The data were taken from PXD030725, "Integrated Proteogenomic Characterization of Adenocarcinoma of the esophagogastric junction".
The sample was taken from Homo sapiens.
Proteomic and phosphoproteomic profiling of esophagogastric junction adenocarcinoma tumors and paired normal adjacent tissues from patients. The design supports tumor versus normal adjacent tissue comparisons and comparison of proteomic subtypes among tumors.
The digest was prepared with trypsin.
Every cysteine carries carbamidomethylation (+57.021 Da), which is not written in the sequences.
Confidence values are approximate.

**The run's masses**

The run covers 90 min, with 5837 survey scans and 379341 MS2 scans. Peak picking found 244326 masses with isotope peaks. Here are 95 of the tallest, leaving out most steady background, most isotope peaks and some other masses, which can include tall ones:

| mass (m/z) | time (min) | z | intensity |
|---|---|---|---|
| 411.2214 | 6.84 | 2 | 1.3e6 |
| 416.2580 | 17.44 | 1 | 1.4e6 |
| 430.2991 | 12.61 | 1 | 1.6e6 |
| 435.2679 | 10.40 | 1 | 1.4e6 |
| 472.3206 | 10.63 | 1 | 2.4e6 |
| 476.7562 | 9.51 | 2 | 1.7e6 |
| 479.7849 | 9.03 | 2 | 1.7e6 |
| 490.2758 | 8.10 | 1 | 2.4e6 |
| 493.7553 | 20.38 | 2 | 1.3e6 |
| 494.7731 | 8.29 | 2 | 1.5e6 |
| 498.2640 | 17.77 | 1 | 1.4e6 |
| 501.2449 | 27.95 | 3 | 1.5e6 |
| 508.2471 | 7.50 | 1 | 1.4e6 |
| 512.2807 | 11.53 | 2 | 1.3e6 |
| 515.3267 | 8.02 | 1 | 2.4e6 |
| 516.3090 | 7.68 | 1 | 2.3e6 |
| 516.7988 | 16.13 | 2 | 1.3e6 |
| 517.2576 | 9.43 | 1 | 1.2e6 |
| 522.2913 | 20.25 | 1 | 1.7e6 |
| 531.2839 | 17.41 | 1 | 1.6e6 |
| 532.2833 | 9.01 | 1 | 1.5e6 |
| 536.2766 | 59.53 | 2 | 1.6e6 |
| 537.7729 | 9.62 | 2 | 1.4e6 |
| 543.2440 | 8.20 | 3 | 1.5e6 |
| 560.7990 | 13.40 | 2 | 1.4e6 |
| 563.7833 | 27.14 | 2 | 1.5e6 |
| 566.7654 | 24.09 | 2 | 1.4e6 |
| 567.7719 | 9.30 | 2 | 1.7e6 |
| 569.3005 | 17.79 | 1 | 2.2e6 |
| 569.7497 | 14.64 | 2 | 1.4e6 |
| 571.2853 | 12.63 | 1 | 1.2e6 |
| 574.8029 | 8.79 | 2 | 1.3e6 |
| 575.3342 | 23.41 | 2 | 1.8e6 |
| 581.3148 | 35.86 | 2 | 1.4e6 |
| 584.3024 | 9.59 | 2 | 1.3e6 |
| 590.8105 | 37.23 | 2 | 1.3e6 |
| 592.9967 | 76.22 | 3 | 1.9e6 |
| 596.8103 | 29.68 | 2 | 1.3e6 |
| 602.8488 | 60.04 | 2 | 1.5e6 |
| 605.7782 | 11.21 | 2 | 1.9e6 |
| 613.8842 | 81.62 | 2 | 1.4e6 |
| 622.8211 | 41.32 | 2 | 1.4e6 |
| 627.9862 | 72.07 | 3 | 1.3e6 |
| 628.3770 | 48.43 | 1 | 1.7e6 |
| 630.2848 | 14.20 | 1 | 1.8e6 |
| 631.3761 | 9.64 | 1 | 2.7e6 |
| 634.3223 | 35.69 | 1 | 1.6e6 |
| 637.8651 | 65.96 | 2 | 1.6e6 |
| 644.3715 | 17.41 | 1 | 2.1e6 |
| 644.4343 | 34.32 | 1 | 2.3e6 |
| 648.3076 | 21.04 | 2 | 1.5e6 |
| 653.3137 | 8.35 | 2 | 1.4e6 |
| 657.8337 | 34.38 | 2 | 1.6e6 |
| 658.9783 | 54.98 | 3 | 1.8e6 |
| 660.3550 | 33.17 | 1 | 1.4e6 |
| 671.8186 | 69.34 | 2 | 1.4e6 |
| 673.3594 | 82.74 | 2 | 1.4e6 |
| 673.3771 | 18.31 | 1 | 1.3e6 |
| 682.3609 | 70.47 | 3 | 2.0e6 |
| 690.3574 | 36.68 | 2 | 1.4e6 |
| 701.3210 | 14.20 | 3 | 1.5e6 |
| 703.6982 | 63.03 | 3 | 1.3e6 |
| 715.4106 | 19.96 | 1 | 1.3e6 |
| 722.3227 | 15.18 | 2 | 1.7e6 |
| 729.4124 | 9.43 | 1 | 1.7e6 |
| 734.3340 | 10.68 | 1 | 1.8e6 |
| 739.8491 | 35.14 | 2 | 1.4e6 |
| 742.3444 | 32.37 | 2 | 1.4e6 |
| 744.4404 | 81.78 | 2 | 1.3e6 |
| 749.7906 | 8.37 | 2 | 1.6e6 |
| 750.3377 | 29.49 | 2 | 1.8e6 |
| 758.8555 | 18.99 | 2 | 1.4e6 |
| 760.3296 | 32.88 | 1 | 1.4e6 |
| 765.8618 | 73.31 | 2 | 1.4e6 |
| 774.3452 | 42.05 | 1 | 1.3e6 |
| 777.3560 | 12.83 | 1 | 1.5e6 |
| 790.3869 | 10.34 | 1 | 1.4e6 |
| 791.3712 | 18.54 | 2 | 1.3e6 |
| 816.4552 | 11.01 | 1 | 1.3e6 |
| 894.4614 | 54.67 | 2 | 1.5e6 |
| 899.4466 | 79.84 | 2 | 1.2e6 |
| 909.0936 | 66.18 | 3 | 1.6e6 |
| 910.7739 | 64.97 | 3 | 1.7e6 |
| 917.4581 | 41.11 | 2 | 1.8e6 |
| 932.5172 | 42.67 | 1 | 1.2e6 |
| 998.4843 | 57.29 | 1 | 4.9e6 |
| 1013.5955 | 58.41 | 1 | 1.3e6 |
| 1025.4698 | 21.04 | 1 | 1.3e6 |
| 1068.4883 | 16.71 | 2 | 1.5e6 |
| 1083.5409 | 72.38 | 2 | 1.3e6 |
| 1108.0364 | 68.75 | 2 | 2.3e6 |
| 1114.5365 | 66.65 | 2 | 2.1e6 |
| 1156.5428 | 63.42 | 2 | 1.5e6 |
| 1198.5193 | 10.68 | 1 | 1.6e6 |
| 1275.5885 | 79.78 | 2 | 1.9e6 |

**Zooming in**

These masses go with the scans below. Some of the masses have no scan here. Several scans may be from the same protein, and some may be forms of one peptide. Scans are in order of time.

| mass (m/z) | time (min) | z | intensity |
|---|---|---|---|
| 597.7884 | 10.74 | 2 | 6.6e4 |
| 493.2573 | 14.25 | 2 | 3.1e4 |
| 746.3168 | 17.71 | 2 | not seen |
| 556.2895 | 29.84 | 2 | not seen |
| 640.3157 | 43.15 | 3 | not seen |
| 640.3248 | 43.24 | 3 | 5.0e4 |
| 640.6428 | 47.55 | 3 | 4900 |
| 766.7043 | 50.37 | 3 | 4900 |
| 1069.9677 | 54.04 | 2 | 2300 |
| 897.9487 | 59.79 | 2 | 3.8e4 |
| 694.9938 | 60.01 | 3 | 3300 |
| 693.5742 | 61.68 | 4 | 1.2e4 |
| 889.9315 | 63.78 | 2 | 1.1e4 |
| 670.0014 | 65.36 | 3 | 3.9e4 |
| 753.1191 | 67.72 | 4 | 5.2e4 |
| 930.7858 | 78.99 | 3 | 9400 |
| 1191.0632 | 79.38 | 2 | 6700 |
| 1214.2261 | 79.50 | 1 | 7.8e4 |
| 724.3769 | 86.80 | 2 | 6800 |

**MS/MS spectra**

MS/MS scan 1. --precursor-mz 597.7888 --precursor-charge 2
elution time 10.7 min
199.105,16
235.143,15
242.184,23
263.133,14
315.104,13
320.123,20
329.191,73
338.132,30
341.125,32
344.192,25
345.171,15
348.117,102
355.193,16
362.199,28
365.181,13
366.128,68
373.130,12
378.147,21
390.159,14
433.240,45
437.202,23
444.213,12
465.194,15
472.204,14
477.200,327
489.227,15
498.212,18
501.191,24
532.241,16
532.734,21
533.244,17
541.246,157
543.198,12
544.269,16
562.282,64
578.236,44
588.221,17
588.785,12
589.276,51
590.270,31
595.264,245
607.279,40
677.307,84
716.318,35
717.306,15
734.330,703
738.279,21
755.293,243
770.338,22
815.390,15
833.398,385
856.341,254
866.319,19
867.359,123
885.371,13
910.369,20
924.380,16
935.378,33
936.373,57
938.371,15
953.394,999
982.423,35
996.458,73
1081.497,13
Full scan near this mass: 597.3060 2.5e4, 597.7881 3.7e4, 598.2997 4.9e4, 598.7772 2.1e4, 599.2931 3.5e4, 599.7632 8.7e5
Interpreted peaks: y3 498.212; y4 595.264; y5 755.293; y5++ 378.147; y6 856.341; y7 953.394; y7++ 477.200; y8 1081.497; y8++ 541.246; b2 242.184; y4-NH3 578.236; y7-H2O 935.378; y7-NH3 936.373; y8-H2O++ 532.241; y8-NH3++ 532.734; p-H2O++ 588.785; p-NH3++ 589.276; internal PT 199.105
Putative peptide: IKPTCPYCR
Confidence: 99%
Alternative assignments: -
Source protein: Glutaredoxin-1 (GLRX, P35754)

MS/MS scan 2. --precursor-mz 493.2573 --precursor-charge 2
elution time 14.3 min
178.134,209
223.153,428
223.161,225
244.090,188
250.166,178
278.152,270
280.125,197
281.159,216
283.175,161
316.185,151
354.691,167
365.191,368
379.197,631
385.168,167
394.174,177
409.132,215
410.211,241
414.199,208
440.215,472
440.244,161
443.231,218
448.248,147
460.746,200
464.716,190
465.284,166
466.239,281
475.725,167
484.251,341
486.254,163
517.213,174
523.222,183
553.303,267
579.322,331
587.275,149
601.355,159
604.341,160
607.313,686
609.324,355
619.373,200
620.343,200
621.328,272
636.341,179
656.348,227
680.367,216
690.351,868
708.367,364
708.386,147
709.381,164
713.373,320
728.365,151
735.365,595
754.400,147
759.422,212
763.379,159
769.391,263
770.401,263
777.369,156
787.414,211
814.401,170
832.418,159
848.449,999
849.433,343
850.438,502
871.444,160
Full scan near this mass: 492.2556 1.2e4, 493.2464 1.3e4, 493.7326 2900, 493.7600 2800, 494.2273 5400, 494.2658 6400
Interpreted peaks: y2 278.152; y3 379.197; y5 621.328; y6 735.365; y7 848.449; b3 365.191; b5 607.313; b6 708.367; b6++ 354.691; b6-H2O 690.351; a2 223.153; a5 579.322; a6 680.367; p-H2O++ 484.251
Putative peptide: HINELTMK
Confidence: 98%
Alternative assignments: -
Source protein: TBC1 domain family member 17 (TBC1D17, Q9HA65)

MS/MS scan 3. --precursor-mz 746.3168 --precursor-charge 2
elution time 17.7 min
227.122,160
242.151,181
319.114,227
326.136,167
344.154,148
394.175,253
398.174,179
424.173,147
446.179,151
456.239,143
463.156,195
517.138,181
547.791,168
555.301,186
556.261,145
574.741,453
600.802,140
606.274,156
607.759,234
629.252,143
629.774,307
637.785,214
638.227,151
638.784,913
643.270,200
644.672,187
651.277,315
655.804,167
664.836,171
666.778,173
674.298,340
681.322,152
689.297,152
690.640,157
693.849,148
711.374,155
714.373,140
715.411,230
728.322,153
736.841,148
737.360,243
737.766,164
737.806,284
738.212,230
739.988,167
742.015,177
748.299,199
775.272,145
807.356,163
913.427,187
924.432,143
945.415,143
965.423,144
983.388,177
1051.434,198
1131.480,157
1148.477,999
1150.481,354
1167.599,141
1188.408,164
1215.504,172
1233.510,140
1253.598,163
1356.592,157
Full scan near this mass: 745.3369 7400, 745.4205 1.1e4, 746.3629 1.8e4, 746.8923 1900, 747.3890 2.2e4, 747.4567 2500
Interpreted peaks: y5 651.277; y7 807.356; y9 1051.434; y10 1148.477; y10++ 574.741; y11++ 638.784; y12++ 689.297; b3 344.154; y10-NH3 1131.480; y11-H2O++ 629.774; b4-NH3 424.173; p-NH3++ 737.806
Putative peptide: NTQPEDGVEMDTR
Confidence: 98%
Alternative assignments: -
Source protein: Leukocyte immunoglobulin-like receptor subfamily B member 4 (LILRB4, Q8NHJ6)

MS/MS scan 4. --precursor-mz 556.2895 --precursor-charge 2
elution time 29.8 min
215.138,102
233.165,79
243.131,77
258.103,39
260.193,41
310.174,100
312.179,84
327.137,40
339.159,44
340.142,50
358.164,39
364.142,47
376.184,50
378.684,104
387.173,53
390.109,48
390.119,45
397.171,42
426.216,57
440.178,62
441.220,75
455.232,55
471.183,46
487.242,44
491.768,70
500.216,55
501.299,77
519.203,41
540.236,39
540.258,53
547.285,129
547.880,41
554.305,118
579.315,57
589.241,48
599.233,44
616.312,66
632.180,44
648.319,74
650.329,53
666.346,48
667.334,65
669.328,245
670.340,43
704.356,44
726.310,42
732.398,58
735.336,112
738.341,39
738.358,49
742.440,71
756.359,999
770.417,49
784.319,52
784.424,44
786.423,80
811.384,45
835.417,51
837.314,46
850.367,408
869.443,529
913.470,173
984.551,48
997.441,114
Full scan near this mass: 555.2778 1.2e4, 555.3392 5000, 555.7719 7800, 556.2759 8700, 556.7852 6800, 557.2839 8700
Interpreted peaks: y2 312.179; y3 441.220; y4 554.305; y5 669.328; y6 756.359; y6++ 378.684; y7 869.443; y8++ 491.768; b2 243.131; y7-H2O++ 426.216; b5-H2O 540.258; a2 215.138; p-H2O++ 547.285
Putative peptide: ELISDLEHR
Confidence: 99%
Alternative assignments: -
Source protein: Tripartite motif-containing protein 5 (TRIM5, Q9C035)

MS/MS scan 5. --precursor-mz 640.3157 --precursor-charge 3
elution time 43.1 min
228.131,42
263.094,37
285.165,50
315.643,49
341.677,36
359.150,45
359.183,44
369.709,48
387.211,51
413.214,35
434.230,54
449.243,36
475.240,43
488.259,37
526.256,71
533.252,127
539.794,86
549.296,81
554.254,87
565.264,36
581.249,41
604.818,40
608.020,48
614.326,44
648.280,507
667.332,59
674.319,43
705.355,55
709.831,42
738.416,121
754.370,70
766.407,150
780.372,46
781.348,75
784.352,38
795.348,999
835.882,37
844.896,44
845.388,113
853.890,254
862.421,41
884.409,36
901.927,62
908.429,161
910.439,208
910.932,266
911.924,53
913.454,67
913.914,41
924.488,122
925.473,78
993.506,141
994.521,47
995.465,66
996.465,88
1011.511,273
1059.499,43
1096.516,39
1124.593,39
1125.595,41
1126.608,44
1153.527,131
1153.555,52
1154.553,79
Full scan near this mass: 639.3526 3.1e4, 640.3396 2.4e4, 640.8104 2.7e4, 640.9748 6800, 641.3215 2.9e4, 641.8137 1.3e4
Interpreted peaks: y5 533.252; y6 648.280; y7 795.348; y8 908.429; y9 995.465; y13++ 674.319; y16++ 853.890; y17++ 910.439; b10 1011.511; b11 1124.593; y6-H2O++ 315.643; y16-H2O++ 844.896; y16-NH3++ 845.388; y17-NH3++ 901.927; b11 13C 1125.595; b11 13C2 1126.608
Putative peptide: VLNNME(-18.01)IGASLFDEEGAK
Confidence: 35%
Alternative assignments: -
Source protein: Phosphoglycerate kinase 2 (PGK2, P07205), if the peptide is right

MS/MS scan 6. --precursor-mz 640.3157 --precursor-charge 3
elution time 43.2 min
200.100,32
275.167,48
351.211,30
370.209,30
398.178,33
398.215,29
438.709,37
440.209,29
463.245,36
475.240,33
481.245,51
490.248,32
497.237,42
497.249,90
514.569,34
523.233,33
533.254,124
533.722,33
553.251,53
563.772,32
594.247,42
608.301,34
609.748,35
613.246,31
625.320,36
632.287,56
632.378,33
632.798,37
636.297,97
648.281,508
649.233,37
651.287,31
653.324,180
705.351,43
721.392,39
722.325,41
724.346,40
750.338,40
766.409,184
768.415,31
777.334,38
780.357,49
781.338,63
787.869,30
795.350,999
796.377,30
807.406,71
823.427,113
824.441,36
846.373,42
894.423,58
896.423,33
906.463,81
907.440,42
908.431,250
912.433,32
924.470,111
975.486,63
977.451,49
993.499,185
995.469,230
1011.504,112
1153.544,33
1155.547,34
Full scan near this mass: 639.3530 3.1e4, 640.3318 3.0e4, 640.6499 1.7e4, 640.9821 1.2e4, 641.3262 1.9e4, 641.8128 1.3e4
Interpreted peaks: -
Putative peptide: no reliable match

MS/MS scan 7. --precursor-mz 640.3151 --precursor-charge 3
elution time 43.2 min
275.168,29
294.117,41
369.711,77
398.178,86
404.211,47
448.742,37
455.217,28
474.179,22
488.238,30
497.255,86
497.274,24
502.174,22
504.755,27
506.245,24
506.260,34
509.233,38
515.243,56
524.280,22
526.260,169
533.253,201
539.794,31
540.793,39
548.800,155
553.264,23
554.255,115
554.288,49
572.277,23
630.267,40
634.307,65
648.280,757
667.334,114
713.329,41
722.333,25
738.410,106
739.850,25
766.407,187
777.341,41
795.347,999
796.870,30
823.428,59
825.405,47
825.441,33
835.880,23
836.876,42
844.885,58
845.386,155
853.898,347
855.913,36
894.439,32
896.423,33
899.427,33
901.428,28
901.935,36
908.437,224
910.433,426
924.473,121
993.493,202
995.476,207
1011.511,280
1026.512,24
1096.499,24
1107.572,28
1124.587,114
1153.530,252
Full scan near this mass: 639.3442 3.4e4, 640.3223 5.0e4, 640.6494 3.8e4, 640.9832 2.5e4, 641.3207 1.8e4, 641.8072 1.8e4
Interpreted peaks: y3 275.168; y4 404.211; y5 533.253; y6 648.280; y7 795.347; y7++ 398.178; y8 908.437; y9 995.476; y14++ 739.850; y15++ 796.870; y16++ 853.898; y17++ 910.433; b5 572.277; b9 924.473; b10 1011.511; b11 1124.587; y5-H2O 515.243; y6-H2O 630.267; y7-H2O 777.341; y11-H2O++ 553.264; y16-H2O++ 844.885; y16-NH3++ 845.386; y17-H2O++ 901.428; y17-NH3++ 901.935; b10-H2O 993.493; b11-NH3 1107.572; p-H2O+++ 634.307
Putative peptide: VLNNME(-18.01)IGASLFDEEGAK
Confidence: 70%
Alternative assignments: -
Source protein: Phosphoglycerate kinase 2 (PGK2, P07205), if the peptide is right

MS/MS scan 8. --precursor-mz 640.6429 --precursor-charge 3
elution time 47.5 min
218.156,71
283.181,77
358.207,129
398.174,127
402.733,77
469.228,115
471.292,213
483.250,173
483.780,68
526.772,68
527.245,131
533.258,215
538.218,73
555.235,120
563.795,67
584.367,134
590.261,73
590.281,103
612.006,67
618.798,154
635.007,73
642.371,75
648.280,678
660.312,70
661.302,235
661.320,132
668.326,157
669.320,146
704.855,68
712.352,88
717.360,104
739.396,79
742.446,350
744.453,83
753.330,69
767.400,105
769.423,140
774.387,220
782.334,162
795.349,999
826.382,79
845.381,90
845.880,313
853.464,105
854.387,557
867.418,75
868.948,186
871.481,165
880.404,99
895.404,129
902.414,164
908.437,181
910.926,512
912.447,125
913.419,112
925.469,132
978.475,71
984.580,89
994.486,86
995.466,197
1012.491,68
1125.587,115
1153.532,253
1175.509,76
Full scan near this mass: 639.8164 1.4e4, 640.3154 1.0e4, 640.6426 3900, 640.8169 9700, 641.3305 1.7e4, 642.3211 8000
Interpreted peaks: y5 533.258; y6 648.280; y7 795.349; y7++ 398.174; y8 908.437; y9 995.466; y12++ 618.798; y16++ 854.387; y17++ 910.926; b10 1012.491; y16-H2O++ 845.381; y16-NH3++ 845.880; y17-NH3++ 902.414
Putative peptide: VLN(-17.03)NMEIGASLFDEEGAK
Confidence: 20%
Alternative assignments: VLNN(-17.03)MEIGASLFDEEGAK (20%)
Source protein: Phosphoglycerate kinase 2 (PGK2, P07205), if the peptide is right

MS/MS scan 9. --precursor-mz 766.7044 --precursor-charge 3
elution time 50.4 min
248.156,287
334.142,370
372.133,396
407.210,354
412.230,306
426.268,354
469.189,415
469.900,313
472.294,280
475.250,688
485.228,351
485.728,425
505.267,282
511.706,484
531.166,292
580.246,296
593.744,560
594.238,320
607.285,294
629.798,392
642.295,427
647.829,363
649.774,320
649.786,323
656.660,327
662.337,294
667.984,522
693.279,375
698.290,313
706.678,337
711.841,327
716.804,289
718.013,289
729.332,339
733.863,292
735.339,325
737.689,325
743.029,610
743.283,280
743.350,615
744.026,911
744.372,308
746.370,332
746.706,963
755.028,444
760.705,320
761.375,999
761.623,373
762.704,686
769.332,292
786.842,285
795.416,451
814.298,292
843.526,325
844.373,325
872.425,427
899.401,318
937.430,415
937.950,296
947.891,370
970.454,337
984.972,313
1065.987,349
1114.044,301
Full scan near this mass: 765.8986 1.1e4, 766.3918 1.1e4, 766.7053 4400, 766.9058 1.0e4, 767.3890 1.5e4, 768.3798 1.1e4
Interpreted peaks: y4 475.250; y8++ 485.228; y10++ 642.295; y14++ 872.425; y18++ 1114.044; y18+++ 743.029; b12++ 733.863; p-H2O+++ 760.705; y8++ 13C 485.728
Putative peptide: APEKEEFLAWQHDLEVNDK
Confidence: 90%
Alternative assignments: -
Source protein: 5'-AMP-activated protein kinase subunit beta-1 (PRKAB1, Q9Y478)

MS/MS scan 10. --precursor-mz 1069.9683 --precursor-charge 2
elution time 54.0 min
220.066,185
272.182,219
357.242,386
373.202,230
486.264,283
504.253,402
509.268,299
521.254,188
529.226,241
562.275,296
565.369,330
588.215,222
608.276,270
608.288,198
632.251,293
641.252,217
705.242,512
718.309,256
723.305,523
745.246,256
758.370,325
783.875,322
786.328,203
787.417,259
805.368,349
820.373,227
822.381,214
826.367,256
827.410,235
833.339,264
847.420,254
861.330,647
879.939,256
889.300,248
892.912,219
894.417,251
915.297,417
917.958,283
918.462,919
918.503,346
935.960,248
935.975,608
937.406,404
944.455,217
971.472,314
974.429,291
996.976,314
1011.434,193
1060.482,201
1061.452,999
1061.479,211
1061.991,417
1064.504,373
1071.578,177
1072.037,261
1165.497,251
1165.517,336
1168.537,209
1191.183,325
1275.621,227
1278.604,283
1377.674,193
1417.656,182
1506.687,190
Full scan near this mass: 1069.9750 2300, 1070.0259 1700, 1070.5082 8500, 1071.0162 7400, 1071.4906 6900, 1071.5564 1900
Interpreted peaks: y4 521.254; y5 608.276; y6 723.305; y7 822.381; y8 937.406; y10 1165.517; y11 1278.604; y12 1377.674; b6 705.242; b8 861.330; b9 974.429; y13-NH3 1417.656; b6-CH4SO 641.252; b7-NH3 745.246; p-NH3++ 1061.452
Putative peptide: DNM(+15.99)AQEGVILDDVDSSVCR
Confidence: 99%
Alternative assignments: -
Source protein: N-terminal Xaa-Pro-Lys N-methyltransferase 1 (NTMT1, Q9BV86)

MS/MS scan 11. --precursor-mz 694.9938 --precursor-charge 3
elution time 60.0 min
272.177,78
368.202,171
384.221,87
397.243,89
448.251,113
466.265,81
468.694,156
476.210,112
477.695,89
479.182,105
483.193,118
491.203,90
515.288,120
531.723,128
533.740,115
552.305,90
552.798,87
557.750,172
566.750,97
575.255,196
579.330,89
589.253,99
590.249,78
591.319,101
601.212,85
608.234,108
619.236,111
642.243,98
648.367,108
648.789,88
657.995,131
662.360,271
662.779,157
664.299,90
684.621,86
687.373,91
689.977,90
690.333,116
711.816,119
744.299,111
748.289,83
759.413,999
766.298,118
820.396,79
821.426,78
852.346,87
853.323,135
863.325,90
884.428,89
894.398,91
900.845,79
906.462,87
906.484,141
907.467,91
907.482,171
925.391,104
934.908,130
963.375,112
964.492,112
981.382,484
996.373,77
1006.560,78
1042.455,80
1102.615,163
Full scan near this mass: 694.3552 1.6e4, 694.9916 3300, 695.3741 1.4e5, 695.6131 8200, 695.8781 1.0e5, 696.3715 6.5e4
Interpreted peaks: y2 272.177; y5 662.360; y6 759.413; y7 906.484; y9 1102.615; b5 619.236; b6 766.298; b7 853.323; b8 981.382; b8++ 491.203; b10++ 589.253; y3-H2O 368.202; b5-H2O 601.212; b6-H2O 748.289; b8-H2O 963.375
Putative peptide: FSHCSFSQPVFPYLNPR
Confidence: 99%
Alternative assignments: -
Source protein: Tripartite motif-containing protein 5 (TRIM5, Q9C035)

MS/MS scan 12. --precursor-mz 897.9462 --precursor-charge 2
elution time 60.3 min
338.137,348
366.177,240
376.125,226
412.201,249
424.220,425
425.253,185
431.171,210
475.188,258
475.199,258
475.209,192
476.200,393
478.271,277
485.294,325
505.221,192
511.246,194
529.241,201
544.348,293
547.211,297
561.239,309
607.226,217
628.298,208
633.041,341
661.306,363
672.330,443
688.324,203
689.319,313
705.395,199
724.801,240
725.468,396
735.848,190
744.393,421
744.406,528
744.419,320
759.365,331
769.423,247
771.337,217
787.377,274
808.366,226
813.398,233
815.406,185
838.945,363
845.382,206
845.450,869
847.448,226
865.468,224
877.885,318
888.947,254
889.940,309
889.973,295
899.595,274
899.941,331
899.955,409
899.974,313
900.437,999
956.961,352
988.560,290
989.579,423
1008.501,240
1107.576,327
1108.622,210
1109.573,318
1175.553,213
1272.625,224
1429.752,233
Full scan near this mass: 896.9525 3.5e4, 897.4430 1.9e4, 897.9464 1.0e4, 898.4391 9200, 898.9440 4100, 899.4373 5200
Interpreted peaks: y6 744.406; y7 845.450; y8 1008.501; y9 1107.576; b3 376.125; b4 475.199; b7 787.377; p-H2O++ 888.947
Putative peptide: M(+15.99)NNVNVVYTPWSNLK
Confidence: 90%
Alternative assignments: -
Source protein: Coiled-coil domain-containing protein 25 (CCDC25, Q86WR0)

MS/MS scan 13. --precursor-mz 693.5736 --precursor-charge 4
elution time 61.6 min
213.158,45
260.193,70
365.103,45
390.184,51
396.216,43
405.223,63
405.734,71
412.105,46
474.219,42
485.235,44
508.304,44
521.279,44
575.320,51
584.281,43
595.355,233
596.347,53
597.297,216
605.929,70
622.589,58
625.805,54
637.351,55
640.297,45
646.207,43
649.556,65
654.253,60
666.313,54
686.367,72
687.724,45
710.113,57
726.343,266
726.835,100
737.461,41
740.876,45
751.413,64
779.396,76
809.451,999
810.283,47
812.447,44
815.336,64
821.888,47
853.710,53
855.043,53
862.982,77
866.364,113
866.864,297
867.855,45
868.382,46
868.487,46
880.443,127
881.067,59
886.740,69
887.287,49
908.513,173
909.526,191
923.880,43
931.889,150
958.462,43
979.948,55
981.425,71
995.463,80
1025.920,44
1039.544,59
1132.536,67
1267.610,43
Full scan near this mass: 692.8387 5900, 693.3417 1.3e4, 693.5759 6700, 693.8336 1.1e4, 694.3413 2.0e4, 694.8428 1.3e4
Interpreted peaks: -
Putative peptide: no confident match

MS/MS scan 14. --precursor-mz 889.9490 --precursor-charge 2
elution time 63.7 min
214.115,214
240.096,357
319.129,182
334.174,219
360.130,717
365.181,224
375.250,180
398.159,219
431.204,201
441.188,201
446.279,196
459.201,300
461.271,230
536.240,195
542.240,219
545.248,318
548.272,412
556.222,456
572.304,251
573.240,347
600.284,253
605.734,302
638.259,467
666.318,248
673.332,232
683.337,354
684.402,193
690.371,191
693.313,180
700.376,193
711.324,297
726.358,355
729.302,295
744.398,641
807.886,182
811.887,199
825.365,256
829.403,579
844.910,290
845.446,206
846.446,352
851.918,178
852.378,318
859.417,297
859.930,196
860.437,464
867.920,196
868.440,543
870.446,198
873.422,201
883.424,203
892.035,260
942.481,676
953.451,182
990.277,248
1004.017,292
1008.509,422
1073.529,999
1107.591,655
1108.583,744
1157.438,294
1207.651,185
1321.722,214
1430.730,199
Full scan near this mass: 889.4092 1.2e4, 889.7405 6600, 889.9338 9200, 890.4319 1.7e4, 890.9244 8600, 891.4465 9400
Relative to scan 12, the neutral mass is about 15.99 Da lighter. Shared peaks include that scan's y6, y7, y8 and y9. Moved by the same mass: scan 12's b3 to 360.130, b4 to 459.201.
Interpreted peaks: y4 461.271; y6 744.398; y7 845.446; y8 1008.509; y9 1107.591; b3 360.130; b4 459.201; b5 573.240; b4-H2O 441.188; b5-NH3 556.222; a4 431.204; a5 545.248
Putative peptide: MNNVNVVYTPWSNLK
Confidence: 99%
Alternative assignments: -
Source protein: Coiled-coil domain-containing protein 25 (CCDC25, Q86WR0)

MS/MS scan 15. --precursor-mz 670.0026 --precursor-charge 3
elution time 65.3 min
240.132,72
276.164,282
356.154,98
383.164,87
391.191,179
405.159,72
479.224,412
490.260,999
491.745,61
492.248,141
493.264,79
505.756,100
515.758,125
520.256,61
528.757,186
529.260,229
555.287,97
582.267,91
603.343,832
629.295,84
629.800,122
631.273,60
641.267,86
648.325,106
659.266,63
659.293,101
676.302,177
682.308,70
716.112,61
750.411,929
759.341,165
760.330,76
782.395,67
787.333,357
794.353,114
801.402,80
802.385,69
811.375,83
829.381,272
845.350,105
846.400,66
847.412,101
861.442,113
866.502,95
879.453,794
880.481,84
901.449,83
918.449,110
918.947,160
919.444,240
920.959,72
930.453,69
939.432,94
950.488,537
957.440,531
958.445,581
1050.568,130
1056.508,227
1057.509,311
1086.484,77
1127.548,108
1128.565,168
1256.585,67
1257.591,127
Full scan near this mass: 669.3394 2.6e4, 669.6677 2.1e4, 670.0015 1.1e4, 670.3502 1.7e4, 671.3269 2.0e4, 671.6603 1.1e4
Interpreted peaks: -
Putative peptide: unknown
A peptide near this m/z would explain some peaks: GLSEGHTFQVAEFIVDTR [z=3] - y3 391.191; y4 490.260; y5 603.343; y6 750.411; b8 829.381; y7 879.453; y8 950.488; b9 957.440; b10 1056.508; b11 1127.548; b12 1256.585

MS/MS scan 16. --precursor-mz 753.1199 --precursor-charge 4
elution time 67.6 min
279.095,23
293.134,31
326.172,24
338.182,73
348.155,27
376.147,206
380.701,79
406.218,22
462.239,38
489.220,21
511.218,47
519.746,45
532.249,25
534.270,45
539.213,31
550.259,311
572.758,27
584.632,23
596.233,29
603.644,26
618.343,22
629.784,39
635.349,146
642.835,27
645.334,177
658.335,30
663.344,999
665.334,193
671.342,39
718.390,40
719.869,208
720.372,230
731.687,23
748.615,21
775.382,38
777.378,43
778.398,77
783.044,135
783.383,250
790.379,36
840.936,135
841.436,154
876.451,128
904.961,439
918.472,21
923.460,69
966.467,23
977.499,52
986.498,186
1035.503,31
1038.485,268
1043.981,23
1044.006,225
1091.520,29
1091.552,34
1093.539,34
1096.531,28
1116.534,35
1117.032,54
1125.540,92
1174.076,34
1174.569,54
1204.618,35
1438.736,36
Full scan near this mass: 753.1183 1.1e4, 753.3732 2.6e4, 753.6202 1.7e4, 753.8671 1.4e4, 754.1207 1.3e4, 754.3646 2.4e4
Interpreted peaks: -
Putative peptide: no peptide assigned

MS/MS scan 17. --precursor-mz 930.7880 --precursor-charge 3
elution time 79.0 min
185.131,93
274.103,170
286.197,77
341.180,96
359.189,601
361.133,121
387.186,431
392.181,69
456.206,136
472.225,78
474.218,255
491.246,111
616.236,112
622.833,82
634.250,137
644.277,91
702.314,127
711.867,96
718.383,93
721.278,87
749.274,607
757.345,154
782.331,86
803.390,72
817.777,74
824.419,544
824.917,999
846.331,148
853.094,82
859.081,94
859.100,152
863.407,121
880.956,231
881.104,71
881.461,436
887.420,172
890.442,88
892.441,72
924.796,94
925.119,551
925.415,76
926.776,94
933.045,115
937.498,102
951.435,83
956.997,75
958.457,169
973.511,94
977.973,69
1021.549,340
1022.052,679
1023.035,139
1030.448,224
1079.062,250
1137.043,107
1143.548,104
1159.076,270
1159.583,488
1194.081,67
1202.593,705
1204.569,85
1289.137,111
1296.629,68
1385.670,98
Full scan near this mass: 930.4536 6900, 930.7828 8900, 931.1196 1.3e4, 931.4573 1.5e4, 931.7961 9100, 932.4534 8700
Interpreted peaks: y14++ 824.419; y15++ 880.956; y16++ 937.498; y18++ 1021.549; y19++ 1079.062; y20++ 1159.076; y21++ 1202.593; b3 274.103; b4 387.186; b5 474.218; b6 634.250; b7 749.274; b8 846.331; b10 1030.448; y21-NH3++ 1194.081; b5-H2O 456.206; b6-H2O 616.236; b22-NH3++ 1204.569; a4 359.189; a7 721.278; p-H2O+++ 924.796; p-NH3+++ 925.119; y14++ 13C 824.917; y15++ 13C 881.461; y18++ 13C 1022.052; y20++ 13C 1159.583
Putative peptide: DTGISCDPALLPEPNHVMLNHLYAL
Confidence: 90%
Alternative assignments: -
Source protein: 5'-AMP-activated protein kinase subunit beta-1 (PRKAB1, Q9Y478)

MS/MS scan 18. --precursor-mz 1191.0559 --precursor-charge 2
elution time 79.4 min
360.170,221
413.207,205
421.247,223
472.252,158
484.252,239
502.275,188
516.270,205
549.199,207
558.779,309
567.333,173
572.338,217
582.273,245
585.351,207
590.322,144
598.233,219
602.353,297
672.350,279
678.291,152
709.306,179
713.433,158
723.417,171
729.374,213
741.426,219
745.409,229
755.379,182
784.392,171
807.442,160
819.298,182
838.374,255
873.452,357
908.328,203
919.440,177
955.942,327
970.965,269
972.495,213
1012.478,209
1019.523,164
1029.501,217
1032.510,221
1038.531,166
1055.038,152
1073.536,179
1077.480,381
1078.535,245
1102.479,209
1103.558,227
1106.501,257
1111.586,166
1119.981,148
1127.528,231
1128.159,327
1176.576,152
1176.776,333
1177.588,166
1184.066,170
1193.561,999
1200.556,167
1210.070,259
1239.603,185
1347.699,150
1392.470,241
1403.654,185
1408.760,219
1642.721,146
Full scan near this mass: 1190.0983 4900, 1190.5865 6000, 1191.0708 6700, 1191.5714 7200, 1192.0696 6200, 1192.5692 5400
Interpreted peaks: y9 1077.480; b4 472.252; b5 585.351; b7 741.426; b9 972.495; b10 1029.501; b11 1176.576; b5-H2O 567.333; b7-H2O 723.417; a7 713.433; b11 13C 1177.588
Putative peptide: TAWILGVCAGFQPDAMCNIEK
Confidence: 90%
Alternative assignments: -
Source protein: Tripartite motif-containing protein 5 (TRIM5, Q9C035)

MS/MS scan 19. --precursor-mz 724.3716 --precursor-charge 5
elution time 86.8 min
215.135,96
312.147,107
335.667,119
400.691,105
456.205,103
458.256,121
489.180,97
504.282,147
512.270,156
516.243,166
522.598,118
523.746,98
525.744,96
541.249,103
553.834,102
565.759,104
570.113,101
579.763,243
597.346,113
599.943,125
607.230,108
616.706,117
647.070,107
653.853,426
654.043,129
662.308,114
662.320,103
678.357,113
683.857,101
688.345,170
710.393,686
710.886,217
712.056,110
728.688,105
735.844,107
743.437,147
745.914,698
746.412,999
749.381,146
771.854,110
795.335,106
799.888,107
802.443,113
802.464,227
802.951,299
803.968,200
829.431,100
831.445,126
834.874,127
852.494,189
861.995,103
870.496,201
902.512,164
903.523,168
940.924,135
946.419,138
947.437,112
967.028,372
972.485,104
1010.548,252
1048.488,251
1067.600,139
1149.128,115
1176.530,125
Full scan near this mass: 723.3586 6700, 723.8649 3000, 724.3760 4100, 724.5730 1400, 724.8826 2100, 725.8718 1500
Interpreted peaks: y7 870.496; y8++ 504.282; y11++ 653.853; y12++ 710.393; y13++ 745.914; y14++ 802.464; y16++ 902.512; y17++ 967.028; y18++ 1010.548; b4 458.256; b6 688.345; b8 946.419; b13++ 799.888; b7-NH3++ 400.691; b10-NH3++ 579.763; b14-NH3++ 834.874; internal TEEE 489.180; y13++ 13C 746.412
Putative peptide: KDTLTEEETQFYISETVLAIDAIHQLGFIHR
Confidence: 90%
Alternative assignments: -
Source protein: Serine/threonine-protein kinase 38-like (STK38L, Q9Y2H1)

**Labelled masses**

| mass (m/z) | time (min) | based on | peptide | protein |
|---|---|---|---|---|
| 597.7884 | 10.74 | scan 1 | IKPTCPYCR | GLRX |
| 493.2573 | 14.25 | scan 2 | HINELTMK | TBC1D17 |
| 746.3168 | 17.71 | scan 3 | NTQPEDGVEMDTR | LILRB4 |
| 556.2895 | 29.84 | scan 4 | ELISDLEHR | TRIM5 |
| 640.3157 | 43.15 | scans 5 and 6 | VLNNME(-18.01)IGASLFDEEGAK (only a guess) | PGK2, if the peptide is right |
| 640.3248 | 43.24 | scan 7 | VLNNME(-18.01)IGASLFDEEGAK (uncertain) | PGK2, if the peptide is right |
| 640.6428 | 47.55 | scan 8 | VLN(-17.03)NMEIGASLFDEEGAK (only a guess) | PGK2, if the peptide is right |
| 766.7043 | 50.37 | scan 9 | APEKEEFLAWQHDLEVNDK | PRKAB1 |
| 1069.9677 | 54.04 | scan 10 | DNM(+15.99)AQEGVILDDVDSSVCR | NTMT1 |
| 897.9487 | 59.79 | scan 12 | M(+15.99)NNVNVVYTPWSNLK | CCDC25 |
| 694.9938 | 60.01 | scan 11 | FSHCSFSQPVFPYLNPR | TRIM5 |
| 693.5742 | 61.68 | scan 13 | no label | - |
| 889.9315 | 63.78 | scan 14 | MNNVNVVYTPWSNLK | CCDC25 |
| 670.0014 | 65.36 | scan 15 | no label | - |
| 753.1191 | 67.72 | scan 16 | no label | - |
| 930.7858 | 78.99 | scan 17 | DTGISCDPALLPEPNHVMLNHLYAL | PRKAB1 |
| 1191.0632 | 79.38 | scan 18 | TAWILGVCAGFQPDAMCNIEK | TRIM5 |
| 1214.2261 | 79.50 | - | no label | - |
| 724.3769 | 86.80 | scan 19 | KDTLTEEETQFYISETVLAIDAIHQLGFIHR | STK38L |

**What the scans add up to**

- Scans 4, 11 and 18: 3 peptides of Tripartite motif-containing protein 5 (TRIM5, Q9C035). These scans cover residues 230-238, 369-389 and 464-480 of its 493 residues.
- Scans 9 and 17: 2 peptides of 5'-AMP-activated protein kinase subunit beta-1 (PRKAB1, Q9Y478). These scans cover residues 54-72 and 218-242 of its 270 residues.